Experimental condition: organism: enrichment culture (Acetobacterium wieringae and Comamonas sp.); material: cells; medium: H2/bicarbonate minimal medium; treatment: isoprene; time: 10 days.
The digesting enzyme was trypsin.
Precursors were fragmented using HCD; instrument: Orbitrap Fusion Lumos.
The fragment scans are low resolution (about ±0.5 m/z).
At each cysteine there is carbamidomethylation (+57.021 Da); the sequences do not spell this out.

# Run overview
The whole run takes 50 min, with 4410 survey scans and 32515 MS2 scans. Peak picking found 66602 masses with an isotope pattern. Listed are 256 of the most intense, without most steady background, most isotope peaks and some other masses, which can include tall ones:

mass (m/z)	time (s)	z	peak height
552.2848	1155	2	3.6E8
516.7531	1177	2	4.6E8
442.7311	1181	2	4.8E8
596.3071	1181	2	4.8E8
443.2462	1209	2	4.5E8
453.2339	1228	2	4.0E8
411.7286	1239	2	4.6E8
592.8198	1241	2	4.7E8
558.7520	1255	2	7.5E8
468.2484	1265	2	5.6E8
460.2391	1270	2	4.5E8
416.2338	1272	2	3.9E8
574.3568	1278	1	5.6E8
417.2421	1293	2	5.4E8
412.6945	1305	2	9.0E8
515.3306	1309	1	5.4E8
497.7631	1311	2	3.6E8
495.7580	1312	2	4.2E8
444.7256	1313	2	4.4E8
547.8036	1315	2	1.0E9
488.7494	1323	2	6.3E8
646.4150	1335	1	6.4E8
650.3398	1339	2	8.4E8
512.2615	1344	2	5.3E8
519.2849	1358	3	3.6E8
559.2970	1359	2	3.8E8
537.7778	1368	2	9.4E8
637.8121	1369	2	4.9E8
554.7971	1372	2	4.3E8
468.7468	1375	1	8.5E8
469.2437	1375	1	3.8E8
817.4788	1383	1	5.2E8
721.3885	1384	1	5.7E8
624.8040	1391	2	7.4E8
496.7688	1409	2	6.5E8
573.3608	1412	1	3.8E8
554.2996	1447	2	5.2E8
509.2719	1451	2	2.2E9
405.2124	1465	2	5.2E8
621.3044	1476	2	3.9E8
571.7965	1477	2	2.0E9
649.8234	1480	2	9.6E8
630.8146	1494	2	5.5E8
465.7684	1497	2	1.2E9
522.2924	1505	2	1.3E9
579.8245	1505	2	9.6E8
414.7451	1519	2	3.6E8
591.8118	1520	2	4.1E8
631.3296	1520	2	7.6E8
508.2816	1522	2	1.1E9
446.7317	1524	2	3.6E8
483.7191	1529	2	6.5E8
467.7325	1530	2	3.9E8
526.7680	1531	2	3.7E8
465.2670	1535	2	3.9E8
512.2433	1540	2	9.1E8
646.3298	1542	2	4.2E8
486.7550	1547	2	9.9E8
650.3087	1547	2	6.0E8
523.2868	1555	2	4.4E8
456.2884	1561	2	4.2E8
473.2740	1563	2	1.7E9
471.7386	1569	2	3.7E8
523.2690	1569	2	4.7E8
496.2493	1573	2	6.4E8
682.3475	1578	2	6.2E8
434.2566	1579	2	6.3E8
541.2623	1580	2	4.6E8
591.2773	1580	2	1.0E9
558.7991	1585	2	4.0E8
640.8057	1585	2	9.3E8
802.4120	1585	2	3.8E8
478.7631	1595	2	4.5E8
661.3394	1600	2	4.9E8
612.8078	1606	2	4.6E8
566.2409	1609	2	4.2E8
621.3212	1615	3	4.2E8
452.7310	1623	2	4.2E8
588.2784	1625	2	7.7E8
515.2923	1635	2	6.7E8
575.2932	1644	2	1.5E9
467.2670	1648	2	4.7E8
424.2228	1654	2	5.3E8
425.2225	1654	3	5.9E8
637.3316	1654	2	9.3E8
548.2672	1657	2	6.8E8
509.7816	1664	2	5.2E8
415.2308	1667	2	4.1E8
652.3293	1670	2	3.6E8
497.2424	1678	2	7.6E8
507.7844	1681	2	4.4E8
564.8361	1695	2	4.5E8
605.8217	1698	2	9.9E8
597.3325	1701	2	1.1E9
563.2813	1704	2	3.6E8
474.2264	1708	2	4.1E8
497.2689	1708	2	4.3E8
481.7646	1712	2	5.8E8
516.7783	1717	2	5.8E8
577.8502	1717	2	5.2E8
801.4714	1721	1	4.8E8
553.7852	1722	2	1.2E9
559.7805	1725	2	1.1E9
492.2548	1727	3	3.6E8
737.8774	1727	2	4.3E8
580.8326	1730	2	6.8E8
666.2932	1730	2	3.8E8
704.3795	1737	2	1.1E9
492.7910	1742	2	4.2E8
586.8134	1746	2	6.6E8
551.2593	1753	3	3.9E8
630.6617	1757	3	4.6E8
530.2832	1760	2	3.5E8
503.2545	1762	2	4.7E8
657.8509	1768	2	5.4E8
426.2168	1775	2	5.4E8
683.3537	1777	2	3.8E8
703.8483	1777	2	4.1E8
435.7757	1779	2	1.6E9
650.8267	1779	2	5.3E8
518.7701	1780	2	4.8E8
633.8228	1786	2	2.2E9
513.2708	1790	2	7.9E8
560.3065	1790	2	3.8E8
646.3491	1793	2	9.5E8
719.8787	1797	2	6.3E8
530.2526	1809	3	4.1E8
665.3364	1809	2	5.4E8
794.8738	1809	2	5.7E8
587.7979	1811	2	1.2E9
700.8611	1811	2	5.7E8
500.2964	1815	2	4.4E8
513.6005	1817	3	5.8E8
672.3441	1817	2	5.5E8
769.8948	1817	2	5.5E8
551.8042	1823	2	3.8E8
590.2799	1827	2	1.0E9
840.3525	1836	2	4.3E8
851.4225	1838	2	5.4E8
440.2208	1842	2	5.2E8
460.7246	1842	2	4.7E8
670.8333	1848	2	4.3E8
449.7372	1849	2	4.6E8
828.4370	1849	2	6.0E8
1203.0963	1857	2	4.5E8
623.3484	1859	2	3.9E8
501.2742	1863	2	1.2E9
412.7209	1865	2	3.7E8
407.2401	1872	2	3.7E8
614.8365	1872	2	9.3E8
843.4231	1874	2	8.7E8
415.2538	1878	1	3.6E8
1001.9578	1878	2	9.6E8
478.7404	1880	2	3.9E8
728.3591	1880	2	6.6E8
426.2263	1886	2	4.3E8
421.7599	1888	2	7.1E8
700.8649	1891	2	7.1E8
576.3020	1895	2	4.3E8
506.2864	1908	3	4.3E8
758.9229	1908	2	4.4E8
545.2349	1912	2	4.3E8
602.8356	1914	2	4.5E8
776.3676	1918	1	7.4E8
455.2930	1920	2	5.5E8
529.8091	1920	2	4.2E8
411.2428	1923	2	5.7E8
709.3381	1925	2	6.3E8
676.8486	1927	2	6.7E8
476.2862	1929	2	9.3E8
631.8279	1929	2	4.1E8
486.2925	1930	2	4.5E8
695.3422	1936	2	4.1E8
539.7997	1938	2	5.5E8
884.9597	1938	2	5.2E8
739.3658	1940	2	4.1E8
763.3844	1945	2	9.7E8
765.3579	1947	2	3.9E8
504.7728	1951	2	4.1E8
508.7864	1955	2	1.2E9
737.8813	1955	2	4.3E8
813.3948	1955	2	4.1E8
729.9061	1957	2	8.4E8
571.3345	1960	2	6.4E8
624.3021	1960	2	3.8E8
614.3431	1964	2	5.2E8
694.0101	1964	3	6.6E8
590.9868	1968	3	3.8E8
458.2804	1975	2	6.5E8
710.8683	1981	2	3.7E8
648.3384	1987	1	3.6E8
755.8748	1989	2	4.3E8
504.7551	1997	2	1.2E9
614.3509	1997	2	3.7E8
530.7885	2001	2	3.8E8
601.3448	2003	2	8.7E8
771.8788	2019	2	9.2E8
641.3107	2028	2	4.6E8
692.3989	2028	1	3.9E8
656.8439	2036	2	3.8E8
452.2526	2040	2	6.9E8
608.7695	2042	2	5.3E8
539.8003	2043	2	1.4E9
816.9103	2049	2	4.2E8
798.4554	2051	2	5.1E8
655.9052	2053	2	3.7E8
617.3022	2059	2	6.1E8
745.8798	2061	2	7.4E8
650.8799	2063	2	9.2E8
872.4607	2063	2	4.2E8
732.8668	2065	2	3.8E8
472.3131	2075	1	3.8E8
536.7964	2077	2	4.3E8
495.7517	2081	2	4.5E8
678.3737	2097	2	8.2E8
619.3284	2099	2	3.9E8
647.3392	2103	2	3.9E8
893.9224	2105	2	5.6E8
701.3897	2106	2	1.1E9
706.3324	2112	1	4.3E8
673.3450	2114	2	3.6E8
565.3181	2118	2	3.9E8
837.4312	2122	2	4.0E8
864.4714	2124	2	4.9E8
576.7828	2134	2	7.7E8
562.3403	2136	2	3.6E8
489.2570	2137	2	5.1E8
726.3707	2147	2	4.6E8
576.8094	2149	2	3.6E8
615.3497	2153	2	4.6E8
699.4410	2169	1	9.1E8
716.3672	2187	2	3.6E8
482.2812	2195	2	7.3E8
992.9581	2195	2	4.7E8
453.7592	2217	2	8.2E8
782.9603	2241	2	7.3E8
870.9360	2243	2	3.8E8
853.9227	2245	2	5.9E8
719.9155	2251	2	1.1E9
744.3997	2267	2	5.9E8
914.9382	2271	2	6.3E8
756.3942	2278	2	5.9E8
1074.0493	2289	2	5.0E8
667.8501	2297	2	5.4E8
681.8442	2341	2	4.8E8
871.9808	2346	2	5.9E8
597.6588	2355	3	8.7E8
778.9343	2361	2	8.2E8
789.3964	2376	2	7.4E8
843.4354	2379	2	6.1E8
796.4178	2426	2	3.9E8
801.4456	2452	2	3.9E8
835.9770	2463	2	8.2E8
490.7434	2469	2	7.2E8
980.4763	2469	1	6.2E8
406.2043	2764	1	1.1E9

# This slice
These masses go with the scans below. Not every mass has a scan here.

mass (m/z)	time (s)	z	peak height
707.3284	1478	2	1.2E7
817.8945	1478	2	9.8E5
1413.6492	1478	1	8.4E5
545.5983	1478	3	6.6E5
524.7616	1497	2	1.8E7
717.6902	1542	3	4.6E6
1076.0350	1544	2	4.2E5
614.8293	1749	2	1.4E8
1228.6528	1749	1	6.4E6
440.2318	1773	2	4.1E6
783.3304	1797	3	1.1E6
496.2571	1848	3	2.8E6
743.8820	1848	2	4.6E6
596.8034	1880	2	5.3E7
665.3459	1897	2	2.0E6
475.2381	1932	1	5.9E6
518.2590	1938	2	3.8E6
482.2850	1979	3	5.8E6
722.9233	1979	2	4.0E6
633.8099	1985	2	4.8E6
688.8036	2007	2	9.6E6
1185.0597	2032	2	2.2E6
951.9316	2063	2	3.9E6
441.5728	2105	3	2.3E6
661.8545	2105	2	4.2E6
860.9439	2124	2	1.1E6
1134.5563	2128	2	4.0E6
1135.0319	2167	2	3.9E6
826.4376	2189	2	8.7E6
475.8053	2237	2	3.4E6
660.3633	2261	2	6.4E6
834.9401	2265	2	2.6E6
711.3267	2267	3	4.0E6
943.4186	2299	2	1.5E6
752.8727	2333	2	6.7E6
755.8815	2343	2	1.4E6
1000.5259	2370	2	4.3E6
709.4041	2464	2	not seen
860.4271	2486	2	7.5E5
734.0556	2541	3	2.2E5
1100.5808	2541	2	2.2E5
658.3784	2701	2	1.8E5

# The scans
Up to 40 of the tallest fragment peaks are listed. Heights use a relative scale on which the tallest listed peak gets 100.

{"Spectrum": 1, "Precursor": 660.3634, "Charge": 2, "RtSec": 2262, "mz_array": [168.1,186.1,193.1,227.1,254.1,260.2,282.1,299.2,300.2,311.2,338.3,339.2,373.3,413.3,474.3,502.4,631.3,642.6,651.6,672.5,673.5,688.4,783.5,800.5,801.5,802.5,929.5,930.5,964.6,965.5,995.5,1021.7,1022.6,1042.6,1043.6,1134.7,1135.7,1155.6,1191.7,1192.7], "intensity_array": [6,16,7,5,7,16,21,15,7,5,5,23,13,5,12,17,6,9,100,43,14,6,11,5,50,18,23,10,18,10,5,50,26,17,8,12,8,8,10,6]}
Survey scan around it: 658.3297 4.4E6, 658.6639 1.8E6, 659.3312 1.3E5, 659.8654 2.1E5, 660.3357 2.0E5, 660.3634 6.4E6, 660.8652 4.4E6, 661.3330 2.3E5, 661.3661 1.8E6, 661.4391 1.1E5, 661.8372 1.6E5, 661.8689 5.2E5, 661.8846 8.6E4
Interpretation: QGLGYEGLELLK
Assignment confidence: 99%
Alternative assignments: -
What each peak is: b2-H2O+ at 168.1; b2+ at 186.1; y2+ at 260.2; b3-NH3+ at 282.1; b3+ at 299.2; b4-H2O+ at 338.3; b4-NH3+ at 339.2; y3+ at 373.3; y4+ at 502.4; b6-NH3+ at 631.3; prec-H2O++ at 651.6; y6+ at 672.5; y6+ isotope at 673.5; b7-NH3+ at 688.4; y7-H2O+ at 783.5; b8-H2O+ at 800.5; y7+ at 801.5; y7+ isotope at 802.5; b9-H2O+ at 929.5; y8+ at 964.6; y8+ isotope at 965.5; y9+ at 1021.7; y9+ isotope at 1022.6; b10-H2O+ at 1042.6; y10+ at 1134.7; y10+ isotope at 1135.7; b11-H2O+ at 1155.6; y11+ at 1191.7; y11+ isotope at 1192.7

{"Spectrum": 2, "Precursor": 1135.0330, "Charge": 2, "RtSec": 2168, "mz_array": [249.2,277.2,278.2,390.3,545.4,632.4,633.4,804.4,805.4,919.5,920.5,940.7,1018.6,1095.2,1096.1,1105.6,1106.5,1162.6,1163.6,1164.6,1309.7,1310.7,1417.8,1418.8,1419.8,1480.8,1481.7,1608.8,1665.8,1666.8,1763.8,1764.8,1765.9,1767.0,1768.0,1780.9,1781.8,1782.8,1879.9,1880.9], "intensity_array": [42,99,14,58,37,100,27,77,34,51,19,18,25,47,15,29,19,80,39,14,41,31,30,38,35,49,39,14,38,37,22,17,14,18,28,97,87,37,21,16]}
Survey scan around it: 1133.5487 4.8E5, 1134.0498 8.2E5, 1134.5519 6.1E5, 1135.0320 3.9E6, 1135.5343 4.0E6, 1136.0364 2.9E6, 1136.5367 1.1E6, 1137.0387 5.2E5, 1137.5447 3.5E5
Interpretation: YLLVN[Deamidated]GQGNFGSVDGDSPAAMR
Assignment confidence: 70%
Alternative assignments: YLLVNGQGN[Deamidated]FGSVDGDSPAAMR - 15%; something else - 15%
The fragments leave the site open.
What each peak is (top candidate): a2+ at 249.2; b2+ at 277.2; b3+ at 390.3; y5+ at 545.4; y6+ at 632.4; y6+ isotope at 633.4; y8+ at 804.4; y8+ isotope at 805.4; y9+ at 919.5; y9+ isotope at 920.5; y19++ at 940.7; y10+ at 1018.6; y11+ at 1105.6; y11+ isotope at 1106.5; y12+ at 1162.6; y12+ isotope at 1163.6; y13+ at 1309.7; y13+ isotope at 1310.7; y15+ at 1480.8; y15+ isotope at 1481.7; y16+ at 1608.8; y17+ at 1665.8; y17+ isotope at 1666.8; y18-NH3+ at 1763.8; y18-NH3+ isotope at 1764.8; y18+ at 1780.9; y18+ isotope at 1781.8; y19+ at 1879.9; y19+ isotope at 1880.9

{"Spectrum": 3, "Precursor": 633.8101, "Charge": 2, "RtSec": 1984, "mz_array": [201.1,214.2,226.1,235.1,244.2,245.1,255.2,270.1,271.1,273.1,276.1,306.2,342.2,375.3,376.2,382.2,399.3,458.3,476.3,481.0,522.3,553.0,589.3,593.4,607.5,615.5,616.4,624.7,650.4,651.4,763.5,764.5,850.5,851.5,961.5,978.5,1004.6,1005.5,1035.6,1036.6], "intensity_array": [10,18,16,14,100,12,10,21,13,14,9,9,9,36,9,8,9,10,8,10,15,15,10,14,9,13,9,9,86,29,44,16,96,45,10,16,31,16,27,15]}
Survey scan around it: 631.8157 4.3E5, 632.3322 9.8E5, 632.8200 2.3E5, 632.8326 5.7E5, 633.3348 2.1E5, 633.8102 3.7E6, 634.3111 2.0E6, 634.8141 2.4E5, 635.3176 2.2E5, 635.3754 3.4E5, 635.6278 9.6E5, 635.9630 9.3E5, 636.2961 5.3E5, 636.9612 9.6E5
Interpretation: GSSGQSLGAFMPK
Assignment confidence: 99%
Alternative assignments: -
What each peak is: b3-H2O+ at 214.2; y2-H2O+ at 226.1; y2+ at 244.2; y3+ at 375.3; y3+ isotope at 376.2; y7++ at 382.2; b5-H2O+ at 399.3; a6+ at 476.3; y9-H2O++ at 481.0; y4+ at 522.3; y11-H2O++ at 553.0; a7+ at 589.3; y5+ at 593.4; y6+ at 650.4; y6+ isotope at 651.4; y7+ at 763.5; y7+ isotope at 764.5; y8+ at 850.5; y8+ isotope at 851.5; y9-NH3+ at 961.5; y9+ at 978.5; y10+ at 1035.6; y10+ isotope at 1036.6

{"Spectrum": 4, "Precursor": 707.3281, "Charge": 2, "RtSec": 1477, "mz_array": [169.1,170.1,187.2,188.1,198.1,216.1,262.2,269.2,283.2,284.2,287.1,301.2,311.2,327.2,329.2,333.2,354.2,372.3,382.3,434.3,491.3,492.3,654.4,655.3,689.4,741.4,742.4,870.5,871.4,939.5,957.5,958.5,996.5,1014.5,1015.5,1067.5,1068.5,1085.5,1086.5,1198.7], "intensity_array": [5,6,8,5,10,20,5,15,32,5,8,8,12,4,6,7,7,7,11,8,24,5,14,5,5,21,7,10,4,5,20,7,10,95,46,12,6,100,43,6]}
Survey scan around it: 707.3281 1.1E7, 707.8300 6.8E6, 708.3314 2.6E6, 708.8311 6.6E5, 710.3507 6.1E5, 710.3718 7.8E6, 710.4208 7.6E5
Interpretation: GGTIAGSESYGTADK
Assignment confidence: 99%
Alternative assignments: -
What each peak is: b3-H2O+ at 198.1; b3+ at 216.1; y2+ at 262.2; a4+ at 301.2; b4-H2O+ at 311.2; b4+ at 329.2; y3+ at 333.2; a5+ at 372.3; b5-H2O+ at 382.3; y4+ at 434.3; y5+ at 491.3; y5+ isotope at 492.3; y6+ at 654.4; y7+ at 741.4; y8+ at 870.5; y8+ isotope at 871.4; y9-H2O+ at 939.5; y9+ at 957.5; y9+ isotope at 958.5; y10-H2O+ at 996.5; y10+ at 1014.5; y10+ isotope at 1015.5; y11-H2O+ at 1067.5; y11+ at 1085.5; y11+ isotope at 1086.5; y12+ at 1198.7

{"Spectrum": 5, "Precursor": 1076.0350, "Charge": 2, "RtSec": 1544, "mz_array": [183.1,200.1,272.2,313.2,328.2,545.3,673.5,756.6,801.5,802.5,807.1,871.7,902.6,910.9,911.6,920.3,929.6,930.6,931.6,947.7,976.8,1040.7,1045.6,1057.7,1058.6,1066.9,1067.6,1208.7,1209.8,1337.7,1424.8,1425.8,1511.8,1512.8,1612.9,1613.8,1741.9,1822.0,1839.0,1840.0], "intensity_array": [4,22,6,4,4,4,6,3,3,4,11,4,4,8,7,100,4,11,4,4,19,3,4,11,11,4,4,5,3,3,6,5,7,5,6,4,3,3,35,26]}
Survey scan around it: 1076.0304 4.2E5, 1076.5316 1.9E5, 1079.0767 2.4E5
Interpretation: AQIPETSSEYDKEKLQER
Assignment confidence: 99%
Alternative assignments: -
What each peak is: b2-NH3+ at 183.1; b2+ at 200.1; b3+ at 313.2; y4+ at 545.3; y5+ at 673.5; y12++ at 756.6; y6+ at 802.5; y13++ at 807.1; y14++ at 871.7; y15++ at 920.3; y7+ at 930.6; y7+ isotope at 931.6; y16++ at 976.8; y17++ at 1040.7; y8+ at 1045.6; y9+ at 1208.7; y9+ isotope at 1209.8; y10+ at 1337.7; y11+ at 1424.8; y11+ isotope at 1425.8; y12+ at 1511.8; y12+ isotope at 1512.8; y13+ at 1612.9; y13+ isotope at 1613.8; y14+ at 1741.9; y15-NH3+ at 1822.0; y15+ at 1839.0; y15+ isotope at 1840.0

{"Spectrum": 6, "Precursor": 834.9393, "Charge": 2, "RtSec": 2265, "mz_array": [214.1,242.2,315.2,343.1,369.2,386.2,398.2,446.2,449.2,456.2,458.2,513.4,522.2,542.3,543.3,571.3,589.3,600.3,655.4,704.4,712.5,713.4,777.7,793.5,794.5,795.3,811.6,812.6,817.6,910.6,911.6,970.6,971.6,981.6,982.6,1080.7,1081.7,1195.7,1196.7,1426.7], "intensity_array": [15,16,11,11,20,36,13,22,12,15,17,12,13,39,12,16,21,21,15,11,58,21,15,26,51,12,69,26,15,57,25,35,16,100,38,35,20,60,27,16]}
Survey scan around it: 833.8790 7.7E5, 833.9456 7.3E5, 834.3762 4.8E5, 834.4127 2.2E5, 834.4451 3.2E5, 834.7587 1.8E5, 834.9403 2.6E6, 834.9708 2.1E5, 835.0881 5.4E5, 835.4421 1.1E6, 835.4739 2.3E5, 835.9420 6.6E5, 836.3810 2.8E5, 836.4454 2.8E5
Interpretation: MGDGLDVAVVGIGVPNR
Assignment confidence: 99%
Alternative assignments: -
What each peak is: b4-H2O+ at 343.1; y3-NH3+ at 369.2; y3+ at 386.2; a5+ at 446.2; b5-H2O+ at 456.2; y5+ at 542.3; y5+ isotope at 543.3; b6-H2O+ at 571.3; b6+ at 589.3; y6+ at 655.4; y7+ at 712.5; y7+ isotope at 713.4; y8-H2O+ at 793.5; y8+ at 811.6; y8+ isotope at 812.6; y9+ at 910.6; y9+ isotope at 911.6; y10+ at 981.6; y10+ isotope at 982.6; y11+ at 1080.7; y11+ isotope at 1081.7; y12+ at 1195.7; y12+ isotope at 1196.7

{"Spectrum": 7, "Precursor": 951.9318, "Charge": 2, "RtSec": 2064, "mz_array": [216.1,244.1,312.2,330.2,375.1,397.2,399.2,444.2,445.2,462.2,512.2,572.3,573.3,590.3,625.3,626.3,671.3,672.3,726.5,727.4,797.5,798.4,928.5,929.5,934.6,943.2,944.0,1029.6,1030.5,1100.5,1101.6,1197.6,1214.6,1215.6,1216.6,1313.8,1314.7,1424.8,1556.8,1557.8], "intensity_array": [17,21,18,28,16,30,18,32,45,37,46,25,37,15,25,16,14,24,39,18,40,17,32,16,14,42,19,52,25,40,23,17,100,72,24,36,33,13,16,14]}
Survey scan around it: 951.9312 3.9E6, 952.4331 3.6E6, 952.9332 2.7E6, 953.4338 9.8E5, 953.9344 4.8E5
Interpretation: QSMDQVNATMATIDSYK
Assignment confidence: 99%
Alternative assignments: -
What each peak is: b2+ at 216.1; b3-NH3+ at 330.2; y3+ at 397.2; b4-H2O+ at 444.2; b4-NH3+ at 445.2; b4+ at 462.2; y4+ at 512.2; b5-H2O+ at 572.3; b5-NH3+ at 573.3; b5+ at 590.3; y5+ at 625.3; b6-H2O+ at 671.3; b6-NH3+ at 672.3; y6+ at 726.5; y6+ isotope at 727.4; y7+ at 797.5; y7+ isotope at 798.4; y8+ at 928.5; y8+ isotope at 929.5; prec-H2O++ at 943.2; y9+ at 1029.6; y9+ isotope at 1030.5; y10+ at 1100.5; y10+ isotope at 1101.6; y11-NH3+ at 1197.6; y11+ at 1214.6; y11+ isotope at 1215.6; y12+ at 1313.8; y12+ isotope at 1314.7; y13-NH3+ at 1424.8; y14+ at 1556.8; y14+ isotope at 1557.8

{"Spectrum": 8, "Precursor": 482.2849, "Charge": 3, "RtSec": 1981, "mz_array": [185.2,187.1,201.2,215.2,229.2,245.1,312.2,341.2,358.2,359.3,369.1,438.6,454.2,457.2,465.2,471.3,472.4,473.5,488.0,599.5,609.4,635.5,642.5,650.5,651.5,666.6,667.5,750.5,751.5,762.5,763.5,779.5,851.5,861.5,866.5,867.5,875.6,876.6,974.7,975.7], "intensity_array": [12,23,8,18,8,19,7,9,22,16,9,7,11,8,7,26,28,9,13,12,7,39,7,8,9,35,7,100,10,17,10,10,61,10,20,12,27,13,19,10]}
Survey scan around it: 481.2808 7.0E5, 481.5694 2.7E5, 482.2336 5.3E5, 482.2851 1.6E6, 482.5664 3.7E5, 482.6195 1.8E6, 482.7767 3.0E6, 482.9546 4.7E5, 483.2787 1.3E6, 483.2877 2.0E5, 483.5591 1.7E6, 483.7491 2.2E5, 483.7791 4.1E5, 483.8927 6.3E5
Interpretation: IDEIVLYKPLNK
Assignment confidence: 99%
Alternative assignments: -
What each peak is: a2+ at 201.2; b2+ at 229.2; b3+ at 358.2; y7++ at 438.6; y4-NH3+ or b4-NH3+ at 454.2; y4+ or b4+ at 471.3; y8++ or b8++ at 488.0; y5+ at 599.5; y11++ at 666.6; y6+ at 762.5; y6+ isotope at 763.5; y7+ at 875.6; y7+ isotope at 876.6; y8+ or b8+ at 974.7

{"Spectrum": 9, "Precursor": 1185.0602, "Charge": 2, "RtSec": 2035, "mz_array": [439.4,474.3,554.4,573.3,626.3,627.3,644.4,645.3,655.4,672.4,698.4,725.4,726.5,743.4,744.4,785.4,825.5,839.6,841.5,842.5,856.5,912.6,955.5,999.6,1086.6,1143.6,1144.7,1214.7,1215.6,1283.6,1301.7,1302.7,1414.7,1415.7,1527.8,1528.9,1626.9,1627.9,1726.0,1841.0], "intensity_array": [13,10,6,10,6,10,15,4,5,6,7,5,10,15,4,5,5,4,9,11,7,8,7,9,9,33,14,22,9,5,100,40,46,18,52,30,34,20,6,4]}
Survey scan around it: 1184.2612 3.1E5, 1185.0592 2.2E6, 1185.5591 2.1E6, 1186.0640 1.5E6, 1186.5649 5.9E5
Interpretation: AVDENDVVLISAGSSAGTEDYTR
Assignment confidence: 99%
Alternative assignments: -
What each peak is: y3+ at 439.4; y4+ at 554.4; b6-H2O+ at 626.3; b6-NH3+ at 627.3; b6+ at 644.4; b6+ isotope at 645.3; b7-H2O+ at 725.4; b7-NH3+ at 726.5; b7+ at 743.4; b7+ isotope at 744.4; b8-NH3+ at 825.5; y7+ at 841.5; b8+ at 842.5; y8+ at 912.6; b9+ at 955.5; y9+ at 999.6; y10+ at 1086.6; y11+ at 1143.6; y11+ isotope at 1144.7; y12+ at 1214.7; y12+ isotope at 1215.6; y13+ at 1301.7; y13+ isotope at 1302.7; y14+ at 1414.7; y14+ isotope at 1415.7; y15+ at 1527.8; y16+ at 1626.9; y16+ isotope at 1627.9; y17+ at 1726.0; y18+ at 1841.0

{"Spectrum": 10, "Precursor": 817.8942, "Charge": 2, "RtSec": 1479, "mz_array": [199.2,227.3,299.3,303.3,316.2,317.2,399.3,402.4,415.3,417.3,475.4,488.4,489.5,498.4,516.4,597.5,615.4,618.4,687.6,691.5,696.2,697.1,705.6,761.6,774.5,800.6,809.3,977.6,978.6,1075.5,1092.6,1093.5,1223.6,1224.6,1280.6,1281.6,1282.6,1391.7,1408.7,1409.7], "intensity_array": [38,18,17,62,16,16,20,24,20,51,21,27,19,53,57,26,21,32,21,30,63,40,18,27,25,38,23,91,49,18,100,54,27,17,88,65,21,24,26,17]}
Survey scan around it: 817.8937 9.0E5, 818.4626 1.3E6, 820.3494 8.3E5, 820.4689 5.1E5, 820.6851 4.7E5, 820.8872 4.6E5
Interpretation: ILQGMN[Deamidated]GTQSEGDRK
Assignment confidence: 95%
Alternative assignments: ILQGMNGTQ[Deamidated]SEGDRK - 5%
The fragments leave the site open.
What each peak is (top candidate): a2+ at 199.2; b2+ at 227.3; y2+ at 303.3; y4+ at 475.4; y6+ at 691.5; y14++ at 761.6; prec-H2O++ at 809.3; y9+ at 977.6; y9+ isotope at 978.6; y10-NH3+ at 1075.5; y10+ at 1092.6; y10+ isotope at 1093.5; y11+ at 1223.6; y11+ isotope at 1224.6; y12+ at 1280.6; y12+ isotope at 1281.6; y13-NH3+ at 1391.7; y13+ at 1408.7; y13+ isotope at 1409.7

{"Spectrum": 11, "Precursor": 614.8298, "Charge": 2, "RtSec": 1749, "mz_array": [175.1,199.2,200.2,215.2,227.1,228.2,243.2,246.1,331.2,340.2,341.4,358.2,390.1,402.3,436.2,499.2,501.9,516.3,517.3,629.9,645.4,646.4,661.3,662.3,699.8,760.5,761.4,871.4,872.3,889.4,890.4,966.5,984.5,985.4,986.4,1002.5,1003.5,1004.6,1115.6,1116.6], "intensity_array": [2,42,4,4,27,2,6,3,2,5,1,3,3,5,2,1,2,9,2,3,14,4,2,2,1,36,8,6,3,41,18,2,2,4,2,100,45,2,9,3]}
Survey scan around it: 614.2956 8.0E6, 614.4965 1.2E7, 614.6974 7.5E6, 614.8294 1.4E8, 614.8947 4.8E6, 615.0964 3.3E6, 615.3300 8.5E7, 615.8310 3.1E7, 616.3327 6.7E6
Interpretation: IILEDENGVAR
Assignment confidence: 99%
Alternative assignments: -
What each peak is: y1+ at 175.1; a2+ at 199.2; b2+ at 227.1; y2+ at 246.1; b3+ at 340.2; y4+ at 402.3; y9++ at 501.9; y5+ at 516.3; y5+ isotope at 517.3; y6+ at 645.4; y6+ isotope at 646.4; y7+ at 760.5; y7+ isotope at 761.4; y8-H2O+ at 871.4; y8-H2O+ isotope at 872.3; y8+ at 889.4; y8+ isotope at 890.4; b9-NH3+ at 966.5; y9-H2O+ at 984.5; y9-NH3+ at 985.4; y9-NH3+ isotope at 986.4; y9+ at 1002.5; y9+ isotope at 1003.5; y10+ at 1115.6; y10+ isotope at 1116.6

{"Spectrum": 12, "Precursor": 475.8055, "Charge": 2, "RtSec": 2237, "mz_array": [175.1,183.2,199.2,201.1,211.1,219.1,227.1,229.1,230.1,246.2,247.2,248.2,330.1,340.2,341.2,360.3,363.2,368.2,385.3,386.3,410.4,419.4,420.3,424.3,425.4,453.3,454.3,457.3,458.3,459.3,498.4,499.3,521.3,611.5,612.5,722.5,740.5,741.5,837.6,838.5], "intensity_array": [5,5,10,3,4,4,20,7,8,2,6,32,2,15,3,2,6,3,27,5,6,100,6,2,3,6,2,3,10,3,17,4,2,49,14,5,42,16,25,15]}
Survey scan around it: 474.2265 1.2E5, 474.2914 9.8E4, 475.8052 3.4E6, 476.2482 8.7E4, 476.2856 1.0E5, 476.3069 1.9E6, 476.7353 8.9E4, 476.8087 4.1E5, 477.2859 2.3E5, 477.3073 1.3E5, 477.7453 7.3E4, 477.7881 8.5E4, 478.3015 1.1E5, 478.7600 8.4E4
Interpretation: IPELIPLR
Assignment confidence: 99%
Alternative assignments: -
What each peak is: y1+ at 175.1; a2+ at 183.2; b2+ at 211.1; b3+ at 340.2; y3-NH3+ at 368.2; y3+ at 385.3; y3+ isotope at 386.3; y7++ at 419.4; a4+ at 425.4; b4+ at 453.3; y4+ at 498.4; y4+ isotope at 499.3; y5+ at 611.5; y5+ isotope at 612.5; y6-H2O+ at 722.5; y6+ at 740.5; y6+ isotope at 741.5; y7+ at 837.6; y7+ isotope at 838.5

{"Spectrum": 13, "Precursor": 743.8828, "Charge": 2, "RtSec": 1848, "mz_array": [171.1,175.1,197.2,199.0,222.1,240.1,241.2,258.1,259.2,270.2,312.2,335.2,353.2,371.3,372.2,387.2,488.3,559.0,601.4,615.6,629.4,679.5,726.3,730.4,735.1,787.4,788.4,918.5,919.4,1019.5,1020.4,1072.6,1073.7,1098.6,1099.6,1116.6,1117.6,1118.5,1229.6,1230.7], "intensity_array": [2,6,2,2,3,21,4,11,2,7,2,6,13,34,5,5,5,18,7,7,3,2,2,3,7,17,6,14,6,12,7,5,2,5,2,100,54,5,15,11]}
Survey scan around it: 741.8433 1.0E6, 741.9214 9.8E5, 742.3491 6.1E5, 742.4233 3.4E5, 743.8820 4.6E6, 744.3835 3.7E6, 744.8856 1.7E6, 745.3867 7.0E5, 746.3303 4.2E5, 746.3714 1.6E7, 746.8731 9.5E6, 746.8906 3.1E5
Interpretation: EKLPTMGELTPDR
Assignment confidence: 99%
Alternative assignments: -
What each peak is: y1+ at 175.1; b2-H2O+ at 240.1; b2+ at 258.1; b3-H2O+ at 353.2; b3+ at 371.3; b3+ isotope at 372.2; y3+ at 387.2; y4+ at 488.3; y10++ at 559.0; y5+ at 601.4; y11++ at 615.6; y6+ at 730.4; prec-H2O++ at 735.1; y7+ at 787.4; y7+ isotope at 788.4; y8+ at 918.5; y8+ isotope at 919.4; y9+ at 1019.5; y9+ isotope at 1020.4; a10+ at 1072.6; y10-H2O+ at 1098.6; y10+ at 1116.6; y10+ isotope at 1117.6; y11+ at 1229.6; y11+ isotope at 1230.7

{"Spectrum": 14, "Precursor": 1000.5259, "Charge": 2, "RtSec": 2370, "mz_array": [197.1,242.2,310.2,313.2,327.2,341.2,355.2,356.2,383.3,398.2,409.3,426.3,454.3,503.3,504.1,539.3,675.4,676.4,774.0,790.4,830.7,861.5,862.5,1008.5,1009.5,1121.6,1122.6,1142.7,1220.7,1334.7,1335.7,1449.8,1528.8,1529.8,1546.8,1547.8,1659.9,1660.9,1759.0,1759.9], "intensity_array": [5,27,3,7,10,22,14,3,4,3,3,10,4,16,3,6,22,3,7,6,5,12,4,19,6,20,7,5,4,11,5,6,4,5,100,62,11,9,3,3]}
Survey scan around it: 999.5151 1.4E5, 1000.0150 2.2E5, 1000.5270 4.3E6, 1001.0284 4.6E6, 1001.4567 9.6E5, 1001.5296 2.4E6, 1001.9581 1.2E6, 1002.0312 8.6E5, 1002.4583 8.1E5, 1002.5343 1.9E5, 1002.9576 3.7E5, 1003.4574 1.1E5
Interpretation: AAVVLPDNVLFADGDGASIR
Assignment confidence: 99%
Alternative assignments: -
What each peak is: b3+ at 242.2; a4+ at 313.2; b4+ at 341.2; a5+ at 426.3; b5+ at 454.3; y5+ at 503.3; y5+ isotope at 504.1; y7+ at 675.4; y7+ isotope at 676.4; y15++ at 774.0; y8+ at 790.4; y16++ at 830.7; y9+ or b9-H2O+ at 861.5; y10+ at 1008.5; y10+ isotope at 1009.5; y11+ at 1121.6; y12+ at 1220.7; y13+ at 1334.7; y13+ isotope at 1335.7; y14+ at 1449.8; y15-H2O+ at 1528.8; y15-NH3+ at 1529.8; y15+ at 1546.8; y15+ isotope at 1547.8; y16+ at 1659.9; y16+ isotope at 1660.9; y17+ at 1759.0; y17+ isotope at 1759.9

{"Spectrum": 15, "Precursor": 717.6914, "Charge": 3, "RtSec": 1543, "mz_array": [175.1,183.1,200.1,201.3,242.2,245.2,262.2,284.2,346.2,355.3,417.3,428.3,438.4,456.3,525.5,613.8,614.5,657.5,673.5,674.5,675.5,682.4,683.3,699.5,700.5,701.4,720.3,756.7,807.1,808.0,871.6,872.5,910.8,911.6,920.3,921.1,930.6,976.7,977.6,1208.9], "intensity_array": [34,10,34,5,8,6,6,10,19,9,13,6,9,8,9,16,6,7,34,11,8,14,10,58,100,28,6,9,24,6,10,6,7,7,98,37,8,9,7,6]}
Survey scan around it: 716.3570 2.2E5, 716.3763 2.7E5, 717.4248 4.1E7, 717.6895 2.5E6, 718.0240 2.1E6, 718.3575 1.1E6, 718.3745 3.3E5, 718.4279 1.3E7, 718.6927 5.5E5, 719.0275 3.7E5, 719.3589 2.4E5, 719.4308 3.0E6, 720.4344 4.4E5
Same neutral mass as scan 5, at another charge and at about the same time. The peaks in common include that scan's y5+, y7+, y9+, y12++, y13++, y14++, y15++ and y16++.
Interpretation: AQIPETSSEYDKEKLQER
Assignment confidence: 99%
Alternative assignments: -
What each peak is: y1+ at 175.1; b2-NH3+ at 183.1; b2+ at 200.1; y15+++ at 613.8; y5+ at 673.5; y5+ isotope at 674.5; y12++ at 756.7; y13++ at 807.1; y14++ at 871.6; y15++ at 920.3; y7+ at 930.6; y16++ at 976.7; y9+ at 1208.9

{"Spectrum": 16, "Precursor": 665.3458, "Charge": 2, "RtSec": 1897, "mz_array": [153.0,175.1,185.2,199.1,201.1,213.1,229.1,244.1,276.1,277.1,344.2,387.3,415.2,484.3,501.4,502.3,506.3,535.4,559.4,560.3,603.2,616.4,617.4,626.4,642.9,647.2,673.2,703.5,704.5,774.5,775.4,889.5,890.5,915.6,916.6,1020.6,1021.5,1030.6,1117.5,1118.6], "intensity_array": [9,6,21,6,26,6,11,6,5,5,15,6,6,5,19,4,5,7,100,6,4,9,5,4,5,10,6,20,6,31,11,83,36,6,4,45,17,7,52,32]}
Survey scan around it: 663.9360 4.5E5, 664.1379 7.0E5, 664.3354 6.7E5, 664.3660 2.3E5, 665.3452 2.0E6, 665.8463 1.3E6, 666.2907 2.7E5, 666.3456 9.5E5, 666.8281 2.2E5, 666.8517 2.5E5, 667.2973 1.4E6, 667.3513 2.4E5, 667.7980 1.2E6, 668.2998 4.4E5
Interpretation: VIPMDASDNIVR
Assignment confidence: 99%
Alternative assignments: -
What each peak is: y1+ at 175.1; a2+ at 185.2; b2+ at 213.1; y3+ at 387.3; y4-NH3+ at 484.3; y4+ at 501.4; y4+ isotope at 502.3; y10++ at 559.4; y5+ at 616.4; y6+ at 703.5; y6+ isotope at 704.5; y7+ at 774.5; y7+ isotope at 775.4; y8+ at 889.5; y8+ isotope at 890.5; y9+ at 1020.6; y9+ isotope at 1021.5; y10+ at 1117.5; y10+ isotope at 1118.6

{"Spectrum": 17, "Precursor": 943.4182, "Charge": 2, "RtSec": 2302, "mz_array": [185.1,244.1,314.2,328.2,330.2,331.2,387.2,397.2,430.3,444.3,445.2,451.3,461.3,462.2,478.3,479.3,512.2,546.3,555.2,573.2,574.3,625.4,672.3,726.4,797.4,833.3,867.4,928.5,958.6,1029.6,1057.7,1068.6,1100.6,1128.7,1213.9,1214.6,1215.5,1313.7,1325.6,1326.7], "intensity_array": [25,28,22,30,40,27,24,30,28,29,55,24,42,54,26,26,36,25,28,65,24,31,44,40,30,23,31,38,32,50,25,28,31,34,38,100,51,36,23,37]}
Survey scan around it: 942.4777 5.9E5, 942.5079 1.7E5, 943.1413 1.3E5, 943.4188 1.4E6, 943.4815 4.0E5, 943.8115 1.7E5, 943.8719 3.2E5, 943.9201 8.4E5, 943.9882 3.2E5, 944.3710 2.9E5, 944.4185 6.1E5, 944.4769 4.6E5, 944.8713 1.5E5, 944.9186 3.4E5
Against scan 7, this peptide measures about 17.03 Da lighter. The peaks in common include that scan's y5+, y6+, y7+, y8+, y9+, y10+, y11+ and y12+. Moved by the same mass: that scan's b4+ to 445.2, b5+ to 573.2.
Interpretation: [Gln->pyro-Glu]-QSMDQVNATMATIDSYK
Assignment confidence: 99%
Alternative assignments: -
What each peak is: b3+ at 330.2; y3+ at 397.2; b4+ at 445.2; y4+ at 512.2; b5-H2O+ at 555.2; b5+ at 573.2; b5+ isotope at 574.3; y5+ at 625.4; b6+ at 672.3; y6+ at 726.4; y7+ at 797.4; y8+ at 928.5; b9+ at 958.6; y9+ at 1029.6; y10+ at 1100.6; y11+ at 1214.6; y11+ isotope at 1215.5; y12+ at 1313.7

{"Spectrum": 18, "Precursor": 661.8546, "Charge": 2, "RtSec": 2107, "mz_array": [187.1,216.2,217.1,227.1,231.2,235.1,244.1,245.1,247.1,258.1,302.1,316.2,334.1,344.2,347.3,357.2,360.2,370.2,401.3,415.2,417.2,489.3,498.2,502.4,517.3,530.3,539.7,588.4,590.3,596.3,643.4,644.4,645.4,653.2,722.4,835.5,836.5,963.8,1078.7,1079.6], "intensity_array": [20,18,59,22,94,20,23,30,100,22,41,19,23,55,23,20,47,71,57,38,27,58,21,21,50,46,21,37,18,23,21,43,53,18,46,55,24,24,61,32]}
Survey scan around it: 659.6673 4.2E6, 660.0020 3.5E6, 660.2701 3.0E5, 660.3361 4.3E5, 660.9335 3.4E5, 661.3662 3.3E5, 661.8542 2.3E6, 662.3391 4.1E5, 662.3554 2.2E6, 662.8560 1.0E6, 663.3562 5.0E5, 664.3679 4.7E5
Interpretation: MLDKLDFLAEK
Assignment confidence: 99%
Alternative assignments: -
What each peak is: a2+ at 217.1; b2-H2O+ at 227.1; b2+ at 245.1; y2-H2O+ at 258.1; y3+ at 347.3; b3+ at 360.2; y9++ at 539.7; y10++ at 596.3; prec-H2O++ at 653.2; y6+ at 722.4; y7+ at 835.5; y7+ isotope at 836.5; y8+ at 963.8; y9+ at 1078.7; y9+ isotope at 1079.6

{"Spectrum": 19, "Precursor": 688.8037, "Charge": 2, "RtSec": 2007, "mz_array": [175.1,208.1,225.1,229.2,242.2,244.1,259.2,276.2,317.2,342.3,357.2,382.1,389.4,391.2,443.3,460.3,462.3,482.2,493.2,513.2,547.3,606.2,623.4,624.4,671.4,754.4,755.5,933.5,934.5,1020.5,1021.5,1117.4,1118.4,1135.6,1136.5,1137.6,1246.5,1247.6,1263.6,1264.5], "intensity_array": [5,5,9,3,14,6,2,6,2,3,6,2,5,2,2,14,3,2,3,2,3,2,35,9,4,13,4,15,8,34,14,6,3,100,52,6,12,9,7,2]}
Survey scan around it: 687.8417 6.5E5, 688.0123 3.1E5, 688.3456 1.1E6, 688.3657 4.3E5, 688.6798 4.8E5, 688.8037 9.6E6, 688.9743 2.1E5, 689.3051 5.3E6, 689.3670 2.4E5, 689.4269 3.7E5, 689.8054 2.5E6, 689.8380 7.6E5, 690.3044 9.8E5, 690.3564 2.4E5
Interpretation: no confident match

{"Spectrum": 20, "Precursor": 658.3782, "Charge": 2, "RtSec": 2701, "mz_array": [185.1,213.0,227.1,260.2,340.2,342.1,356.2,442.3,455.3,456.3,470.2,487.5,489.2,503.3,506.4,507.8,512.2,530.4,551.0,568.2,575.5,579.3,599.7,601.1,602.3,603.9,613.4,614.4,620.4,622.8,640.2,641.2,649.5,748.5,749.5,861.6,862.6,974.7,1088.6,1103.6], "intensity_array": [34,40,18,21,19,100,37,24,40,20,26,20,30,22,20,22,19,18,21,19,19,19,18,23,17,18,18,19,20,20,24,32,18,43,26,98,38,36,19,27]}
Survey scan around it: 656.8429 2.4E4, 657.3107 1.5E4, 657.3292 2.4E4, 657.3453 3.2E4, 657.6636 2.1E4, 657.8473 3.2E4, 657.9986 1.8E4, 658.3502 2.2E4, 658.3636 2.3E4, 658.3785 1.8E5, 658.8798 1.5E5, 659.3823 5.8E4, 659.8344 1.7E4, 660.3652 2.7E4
Interpretation: DPEILEIFVIK
Assignment confidence: 99%
Alternative assignments: -
What each peak is: a2+ at 185.1; b2+ at 213.0; y2+ at 260.2; b3+ at 342.1; b4+ at 455.3; y4+ at 506.4; b5+ at 568.2; y10++ at 601.1; prec-H2O++ at 649.5; y6+ at 748.5; y6+ isotope at 749.5; y7+ at 861.6; y7+ isotope at 862.6; y8+ at 974.7; y9+ at 1103.6

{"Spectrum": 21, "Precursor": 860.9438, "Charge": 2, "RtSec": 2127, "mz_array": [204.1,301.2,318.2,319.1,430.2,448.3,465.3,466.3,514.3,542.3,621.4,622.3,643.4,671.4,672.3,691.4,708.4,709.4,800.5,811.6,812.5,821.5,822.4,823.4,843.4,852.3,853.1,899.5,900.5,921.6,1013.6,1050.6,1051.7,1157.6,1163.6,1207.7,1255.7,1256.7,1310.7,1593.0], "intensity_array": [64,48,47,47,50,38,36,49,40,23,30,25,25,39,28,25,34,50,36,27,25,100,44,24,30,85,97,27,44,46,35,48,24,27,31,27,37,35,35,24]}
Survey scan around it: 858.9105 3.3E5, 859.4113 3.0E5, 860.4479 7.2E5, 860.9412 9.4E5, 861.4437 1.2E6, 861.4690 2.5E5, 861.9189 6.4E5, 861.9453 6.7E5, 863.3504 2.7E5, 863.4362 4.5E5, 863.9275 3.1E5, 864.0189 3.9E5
Interpretation: no reliable match

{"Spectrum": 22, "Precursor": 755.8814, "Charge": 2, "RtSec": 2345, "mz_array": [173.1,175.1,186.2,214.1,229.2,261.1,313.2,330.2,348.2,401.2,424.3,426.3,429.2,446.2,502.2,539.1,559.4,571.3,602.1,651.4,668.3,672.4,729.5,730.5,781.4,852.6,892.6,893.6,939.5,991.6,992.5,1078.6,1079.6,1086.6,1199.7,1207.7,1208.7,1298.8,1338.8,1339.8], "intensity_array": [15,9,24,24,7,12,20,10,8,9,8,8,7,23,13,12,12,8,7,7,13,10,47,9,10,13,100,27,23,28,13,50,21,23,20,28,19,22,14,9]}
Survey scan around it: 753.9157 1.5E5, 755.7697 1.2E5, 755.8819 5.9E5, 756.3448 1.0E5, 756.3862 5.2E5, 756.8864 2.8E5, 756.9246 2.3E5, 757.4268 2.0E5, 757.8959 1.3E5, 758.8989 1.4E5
Interpretation: TAMESVYGLLGVDR
Assignment confidence: 99%
Alternative assignments: -
What each peak is: b2+ at 173.1; y1+ at 175.1; y4-NH3+ at 429.2; y4+ at 446.2; b5-H2O+ at 502.2; y5+ at 559.4; y6+ at 672.4; y7+ at 729.5; y7+ isotope at 730.5; y8+ at 892.6; y8+ isotope at 893.6; y9+ at 991.6; y9+ isotope at 992.5; y10+ at 1078.6; y10+ isotope at 1079.6; y11+ at 1207.7; y11+ isotope at 1208.7; y12+ at 1338.8; y12+ isotope at 1339.8

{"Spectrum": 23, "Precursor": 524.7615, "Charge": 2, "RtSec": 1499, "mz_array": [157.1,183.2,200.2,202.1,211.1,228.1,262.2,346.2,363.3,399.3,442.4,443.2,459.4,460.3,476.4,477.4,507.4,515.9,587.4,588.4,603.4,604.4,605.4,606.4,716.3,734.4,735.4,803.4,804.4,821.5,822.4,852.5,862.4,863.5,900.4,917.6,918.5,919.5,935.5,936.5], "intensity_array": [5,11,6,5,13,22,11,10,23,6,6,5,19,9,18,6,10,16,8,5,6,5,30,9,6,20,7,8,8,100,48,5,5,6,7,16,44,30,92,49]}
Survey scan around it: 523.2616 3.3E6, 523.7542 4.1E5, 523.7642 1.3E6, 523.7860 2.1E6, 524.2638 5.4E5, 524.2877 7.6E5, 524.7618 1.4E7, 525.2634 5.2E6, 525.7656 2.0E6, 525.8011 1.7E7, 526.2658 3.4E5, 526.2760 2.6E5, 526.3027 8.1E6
Interpretation: INSEELTDK
Assignment confidence: 99%
Alternative assignments: -
What each peak is: a2+ at 200.2; b2-NH3+ at 211.1; b2+ at 228.1; y2+ at 262.2; y3-NH3+ at 346.2; y3+ at 363.3; y8-H2O++ or y4-NH3+ at 459.4; y4+ at 476.4; y4+ isotope at 477.4; prec-H2O++ at 515.9; y5-H2O+ at 587.4; y5+ at 605.4; y5+ isotope at 606.4; y6-H2O+ at 716.3; y6+ at 734.4; y6+ isotope at 735.4; y7-H2O+ at 803.4; y7+ at 821.5; y7+ isotope at 822.4; y8-NH3+ at 918.5; y8-NH3+ isotope at 919.5; y8+ at 935.5; y8+ isotope at 936.5

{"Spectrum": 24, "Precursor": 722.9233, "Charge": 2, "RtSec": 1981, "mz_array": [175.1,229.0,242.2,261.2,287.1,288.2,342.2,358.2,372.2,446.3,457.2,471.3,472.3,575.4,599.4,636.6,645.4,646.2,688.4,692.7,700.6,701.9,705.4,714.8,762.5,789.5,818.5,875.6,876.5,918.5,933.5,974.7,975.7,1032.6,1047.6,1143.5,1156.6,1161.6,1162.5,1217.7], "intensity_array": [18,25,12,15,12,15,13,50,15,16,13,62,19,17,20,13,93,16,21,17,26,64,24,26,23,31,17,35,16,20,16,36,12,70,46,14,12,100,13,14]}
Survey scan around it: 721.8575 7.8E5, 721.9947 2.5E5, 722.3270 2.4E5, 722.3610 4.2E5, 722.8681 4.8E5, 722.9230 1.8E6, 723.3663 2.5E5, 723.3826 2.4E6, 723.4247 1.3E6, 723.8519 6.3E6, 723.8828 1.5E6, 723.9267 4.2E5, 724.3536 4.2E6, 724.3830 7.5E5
Same neutral mass as scan 8, in a different charge state and at about the same time. Recurring here: that scan's b3+, y5+, y6+ and y7+.
Interpretation: IDEIVLYKPLNK
Assignment confidence: 99%
Alternative assignments: -
What each peak is: y2+ at 261.2; b3+ at 358.2; y4+ or b4+ at 471.3; y5+ at 599.4; y6+ at 762.5; a7+ at 818.5; y7+ at 875.6; y7+ isotope at 876.5; y8+ at 974.7; y8+ isotope at 975.7

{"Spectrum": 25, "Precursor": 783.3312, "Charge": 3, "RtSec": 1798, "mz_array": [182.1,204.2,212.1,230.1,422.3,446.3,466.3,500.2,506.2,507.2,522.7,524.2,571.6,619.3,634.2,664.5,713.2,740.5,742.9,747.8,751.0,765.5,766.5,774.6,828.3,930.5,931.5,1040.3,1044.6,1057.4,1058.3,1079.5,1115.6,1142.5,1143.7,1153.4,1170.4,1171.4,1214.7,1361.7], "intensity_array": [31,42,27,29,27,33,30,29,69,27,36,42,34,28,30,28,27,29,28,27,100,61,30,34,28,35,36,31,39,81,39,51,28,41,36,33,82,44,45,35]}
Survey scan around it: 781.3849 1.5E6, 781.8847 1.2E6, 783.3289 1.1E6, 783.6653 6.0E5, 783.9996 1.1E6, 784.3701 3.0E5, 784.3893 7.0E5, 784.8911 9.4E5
Interpretation: NDDDTDHEDLVSNDEKPNLY
Assignment confidence: 90%
Alternative assignments: -
What each peak is: y1+ at 182.1; b2-H2O+ at 212.1; b2+ at 230.1; y4+ at 506.2; y4+ isotope at 507.2; y5+ at 634.2; y14-H2O++ or y14-NH3++ at 828.3; b9-NH3+ at 1040.3; b9+ at 1057.4; b9+ isotope at 1058.3; y9+ at 1079.5; b10+ at 1170.4; b10+ isotope at 1171.4

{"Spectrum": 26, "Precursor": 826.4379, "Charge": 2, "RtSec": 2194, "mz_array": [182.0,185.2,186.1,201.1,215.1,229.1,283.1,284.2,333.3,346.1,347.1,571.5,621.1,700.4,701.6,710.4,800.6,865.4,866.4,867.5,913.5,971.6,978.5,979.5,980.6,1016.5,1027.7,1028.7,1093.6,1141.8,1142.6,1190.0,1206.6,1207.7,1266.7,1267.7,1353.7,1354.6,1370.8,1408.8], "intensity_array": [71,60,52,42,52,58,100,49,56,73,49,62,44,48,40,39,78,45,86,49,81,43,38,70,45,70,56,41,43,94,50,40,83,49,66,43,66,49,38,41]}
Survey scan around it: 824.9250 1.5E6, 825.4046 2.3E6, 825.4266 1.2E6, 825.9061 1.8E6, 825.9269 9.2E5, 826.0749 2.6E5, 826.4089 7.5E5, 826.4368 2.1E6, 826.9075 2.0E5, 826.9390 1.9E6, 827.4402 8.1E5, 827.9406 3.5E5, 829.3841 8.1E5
Interpretation: GLFGKPTVLNNVETY
Assignment confidence: 99%
Alternative assignments: -
What each peak is: y1+ at 182.0; y2+ at 283.1; b11++ at 571.5; b12++ at 621.1; b8+ at 800.6; b9+ at 913.5; b10+ at 1027.7; b10+ isotope at 1028.7; b11+ at 1141.8; b11+ isotope at 1142.6

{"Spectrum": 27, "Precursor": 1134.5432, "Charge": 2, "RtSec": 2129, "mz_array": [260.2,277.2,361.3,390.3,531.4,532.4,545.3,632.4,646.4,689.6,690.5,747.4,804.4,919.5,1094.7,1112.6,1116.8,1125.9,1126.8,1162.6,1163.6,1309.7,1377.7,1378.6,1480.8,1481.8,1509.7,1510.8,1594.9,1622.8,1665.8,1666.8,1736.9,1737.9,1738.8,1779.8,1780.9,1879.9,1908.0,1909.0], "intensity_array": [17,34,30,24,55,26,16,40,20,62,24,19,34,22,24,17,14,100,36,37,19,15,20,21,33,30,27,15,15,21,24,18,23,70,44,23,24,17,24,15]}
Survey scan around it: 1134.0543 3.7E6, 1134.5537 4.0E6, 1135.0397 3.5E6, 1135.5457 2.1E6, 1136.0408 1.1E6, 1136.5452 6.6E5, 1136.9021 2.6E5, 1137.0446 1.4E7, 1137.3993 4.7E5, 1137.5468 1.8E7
Interpretation: YLLVNGQGNFGSVDGDSPAAMR
Assignment confidence: 99%
Alternative assignments: -
What each peak is: b2-NH3+ at 260.2; b2+ at 277.2; b3+ at 390.3; y5+ at 545.3; y6+ at 632.4; y13-H2O++ at 646.4; y7+ at 747.4; y8+ at 804.4; y9+ at 919.5; prec-H2O++ at 1125.9; y12+ at 1162.6; y13+ at 1309.7; y15+ at 1480.8; y15+ isotope at 1481.8; y17+ at 1665.8; y17+ isotope at 1666.8; y18+ at 1779.8; y18+ isotope at 1780.9

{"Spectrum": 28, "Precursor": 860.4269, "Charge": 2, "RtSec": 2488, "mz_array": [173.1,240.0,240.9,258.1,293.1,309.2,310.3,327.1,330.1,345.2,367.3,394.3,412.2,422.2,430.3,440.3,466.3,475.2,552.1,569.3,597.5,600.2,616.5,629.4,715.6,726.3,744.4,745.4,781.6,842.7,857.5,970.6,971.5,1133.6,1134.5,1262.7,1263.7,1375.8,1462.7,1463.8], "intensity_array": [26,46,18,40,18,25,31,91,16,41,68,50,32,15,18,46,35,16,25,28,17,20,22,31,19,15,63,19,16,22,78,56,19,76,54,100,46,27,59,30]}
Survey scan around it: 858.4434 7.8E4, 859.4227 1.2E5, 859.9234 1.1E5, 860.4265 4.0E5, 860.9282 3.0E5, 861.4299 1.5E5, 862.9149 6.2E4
Interpretation: EQSIEYILDYVGYK
Assignment confidence: 99%
Alternative assignments: -
What each peak is: b2-H2O+ at 240.0; b2+ at 258.1; y2+ at 310.3; b3-H2O+ at 327.1; b3+ at 345.2; y3+ at 367.3; a4+ at 430.3; b4-H2O+ at 440.3; y4+ at 466.3; b5-H2O+ at 569.3; y5+ at 629.4; y6+ at 744.4; y6+ isotope at 745.4; y7+ at 857.5; y8+ at 970.6; y8+ isotope at 971.5; y9+ at 1133.6; y9+ isotope at 1134.5; y10+ at 1262.7; y10+ isotope at 1263.7; y11+ at 1375.8; y12+ at 1462.7; y12+ isotope at 1463.8

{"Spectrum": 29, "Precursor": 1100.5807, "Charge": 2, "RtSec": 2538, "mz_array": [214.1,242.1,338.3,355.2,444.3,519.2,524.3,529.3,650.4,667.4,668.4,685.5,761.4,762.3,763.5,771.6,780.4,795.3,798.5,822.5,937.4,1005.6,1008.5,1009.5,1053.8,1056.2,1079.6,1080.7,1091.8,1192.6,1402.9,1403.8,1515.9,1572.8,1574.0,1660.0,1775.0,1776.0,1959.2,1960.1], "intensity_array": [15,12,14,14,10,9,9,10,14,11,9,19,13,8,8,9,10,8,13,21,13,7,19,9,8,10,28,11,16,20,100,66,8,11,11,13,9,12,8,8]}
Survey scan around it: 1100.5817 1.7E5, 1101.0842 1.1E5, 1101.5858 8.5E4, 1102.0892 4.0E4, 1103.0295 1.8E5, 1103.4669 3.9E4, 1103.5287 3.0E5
Interpretation: QILADSGLPIIAADTMAEAATK
Assignment confidence: 99%
Alternative assignments: -
What each peak is: a2+ at 214.1; b2+ at 242.1; b3-NH3+ at 338.3; b3+ at 355.2; y5+ at 519.2; b5-NH3+ at 524.3; b7-H2O+ at 667.4; b7+ at 685.5; b8-H2O+ at 780.4; b8+ at 798.5; y8+ at 822.5; y9+ at 937.4; y10+ or b10+ at 1008.5; y11+ at 1079.6; y11+ isotope at 1080.7; prec-H2O++ at 1091.8; y12+ at 1192.6; y14+ at 1402.9; y14+ isotope at 1403.8; y15+ at 1515.9; y16+ at 1572.8; y16+ isotope at 1574.0; y17+ at 1660.0; y18+ at 1775.0; y20+ at 1959.2; y20+ isotope at 1960.1

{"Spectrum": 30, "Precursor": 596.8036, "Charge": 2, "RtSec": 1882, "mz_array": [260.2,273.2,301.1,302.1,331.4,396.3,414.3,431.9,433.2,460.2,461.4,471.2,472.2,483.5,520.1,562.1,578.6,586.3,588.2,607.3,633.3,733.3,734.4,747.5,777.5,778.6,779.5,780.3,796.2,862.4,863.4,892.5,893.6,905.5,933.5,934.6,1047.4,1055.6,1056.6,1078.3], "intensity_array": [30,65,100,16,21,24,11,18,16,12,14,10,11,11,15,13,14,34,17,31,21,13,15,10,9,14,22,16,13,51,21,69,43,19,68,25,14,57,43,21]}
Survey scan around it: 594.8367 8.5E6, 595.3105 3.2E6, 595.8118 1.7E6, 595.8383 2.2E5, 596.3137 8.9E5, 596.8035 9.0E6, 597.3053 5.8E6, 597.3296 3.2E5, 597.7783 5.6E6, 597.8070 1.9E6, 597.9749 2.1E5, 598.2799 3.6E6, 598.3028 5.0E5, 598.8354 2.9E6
Interpretation: HYLGDFEAIK
Assignment confidence: 99%
Alternative assignments: -
What each peak is: y2+ at 260.2; a2+ at 273.2; b2+ at 301.1; y3+ at 331.4; b3-H2O+ at 396.3; b3+ at 414.3; b7++ at 431.9; y4+ at 460.2; b4+ at 471.2; b5+ at 586.3; y5+ at 607.3; b6+ at 733.3; y7+ at 779.5; b7+ at 862.4; b7+ isotope at 863.4; y8+ at 892.5; y8+ isotope at 893.6; b8+ at 933.5; b8+ isotope at 934.6; y9+ at 1055.6; y9+ isotope at 1056.6

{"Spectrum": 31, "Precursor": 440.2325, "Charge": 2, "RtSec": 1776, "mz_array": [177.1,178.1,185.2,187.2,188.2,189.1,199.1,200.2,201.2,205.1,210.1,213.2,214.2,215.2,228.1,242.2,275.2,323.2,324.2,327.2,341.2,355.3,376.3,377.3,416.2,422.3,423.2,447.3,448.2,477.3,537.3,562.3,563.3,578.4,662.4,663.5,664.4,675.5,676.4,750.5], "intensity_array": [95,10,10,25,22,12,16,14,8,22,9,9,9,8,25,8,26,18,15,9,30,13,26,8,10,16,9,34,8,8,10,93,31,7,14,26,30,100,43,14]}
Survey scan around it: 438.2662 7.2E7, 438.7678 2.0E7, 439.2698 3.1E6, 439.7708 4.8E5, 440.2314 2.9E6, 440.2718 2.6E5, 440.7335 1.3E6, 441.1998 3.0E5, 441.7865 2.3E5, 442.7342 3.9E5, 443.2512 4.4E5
Interpretation: GFLDATGAK
Assignment confidence: 99%
Alternative assignments: -
What each peak is: a2+ at 177.1; b2-H2O+ at 187.2; b2+ at 205.1; y3+ at 275.2; y4+ at 376.3; y4+ isotope at 377.3; y5+ at 447.3; y5+ isotope at 448.2; y6+ at 562.3; y6+ isotope at 563.3; b7+ at 662.4; y7+ at 675.5; y7+ isotope at 676.4

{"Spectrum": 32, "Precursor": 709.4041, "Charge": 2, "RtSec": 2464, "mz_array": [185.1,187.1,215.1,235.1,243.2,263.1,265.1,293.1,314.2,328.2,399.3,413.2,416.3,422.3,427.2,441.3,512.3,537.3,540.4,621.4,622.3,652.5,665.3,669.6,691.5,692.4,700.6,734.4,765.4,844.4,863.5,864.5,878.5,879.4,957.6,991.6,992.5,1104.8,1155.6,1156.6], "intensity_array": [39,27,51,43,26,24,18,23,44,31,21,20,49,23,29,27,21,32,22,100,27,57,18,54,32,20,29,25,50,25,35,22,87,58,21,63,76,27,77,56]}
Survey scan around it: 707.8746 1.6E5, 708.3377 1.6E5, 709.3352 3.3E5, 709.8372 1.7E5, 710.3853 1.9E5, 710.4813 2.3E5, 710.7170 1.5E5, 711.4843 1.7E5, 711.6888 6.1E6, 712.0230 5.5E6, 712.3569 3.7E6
Interpretation: LAEIILLDQFSR
Assignment confidence: 99%
Alternative assignments: -
What each peak is: b2+ at 185.1; b3+ at 314.2; a4+ at 399.3; b4+ at 427.2; a5+ at 512.3; y4+ at 537.3; b5+ at 540.4; y5+ at 652.5; prec-H2O++ at 700.6; y6+ at 765.4; b8-H2O+ at 863.5; b8-H2O+ isotope at 864.5; y7+ at 878.5; y7+ isotope at 879.4; y8+ at 991.6; b9-NH3+ at 992.5; y9+ at 1104.8

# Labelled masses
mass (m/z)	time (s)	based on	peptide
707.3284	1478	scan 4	GGTIAGSESYGTADK
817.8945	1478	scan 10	ILQGMN[Deamidated]GTQSEGDRK (site uncertain)
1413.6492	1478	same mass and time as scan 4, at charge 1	GGTIAGSESYGTADK
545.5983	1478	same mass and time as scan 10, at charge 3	ILQGMN[Deamidated]GTQSEGDRK (site uncertain)
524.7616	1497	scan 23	INSEELTDK
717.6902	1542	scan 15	AQIPETSSEYDKEKLQER
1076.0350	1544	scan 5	AQIPETSSEYDKEKLQER
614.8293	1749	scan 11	IILEDENGVAR
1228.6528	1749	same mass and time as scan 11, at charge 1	IILEDENGVAR
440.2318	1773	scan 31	GFLDATGAK
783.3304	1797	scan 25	NDDDTDHEDLVSNDEKPNLY
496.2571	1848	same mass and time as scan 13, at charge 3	EKLPTMGELTPDR
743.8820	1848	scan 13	EKLPTMGELTPDR
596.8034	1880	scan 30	HYLGDFEAIK
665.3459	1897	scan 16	VIPMDASDNIVR
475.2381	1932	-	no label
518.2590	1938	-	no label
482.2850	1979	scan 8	IDEIVLYKPLNK
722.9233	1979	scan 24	IDEIVLYKPLNK
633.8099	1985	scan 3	GSSGQSLGAFMPK
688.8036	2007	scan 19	no label
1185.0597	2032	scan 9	AVDENDVVLISAGSSAGTEDYTR
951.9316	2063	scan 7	QSMDQVNATMATIDSYK
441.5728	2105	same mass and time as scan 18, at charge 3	MLDKLDFLAEK
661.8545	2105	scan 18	MLDKLDFLAEK
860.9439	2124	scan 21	no label
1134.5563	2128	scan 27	YLLVNGQGNFGSVDGDSPAAMR
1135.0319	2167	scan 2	YLLVN[Deamidated]GQGNFGSVDGDSPAAMR (site uncertain)
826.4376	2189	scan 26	GLFGKPTVLNNVETY
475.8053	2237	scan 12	IPELIPLR
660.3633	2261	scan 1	QGLGYEGLELLK
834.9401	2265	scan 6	MGDGLDVAVVGIGVPNR
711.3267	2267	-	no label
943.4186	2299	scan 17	[Gln->pyro-Glu]-QSMDQVNATMATIDSYK
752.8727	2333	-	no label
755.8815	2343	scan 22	TAMESVYGLLGVDR
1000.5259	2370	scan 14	AAVVLPDNVLFADGDGASIR
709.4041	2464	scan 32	LAEIILLDQFSR
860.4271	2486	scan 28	EQSIEYILDYVGYK
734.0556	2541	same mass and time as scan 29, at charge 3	QILADSGLPIIAADTMAEAATK
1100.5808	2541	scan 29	QILADSGLPIIAADTMAEAATK
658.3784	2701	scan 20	DPEILEIFVIK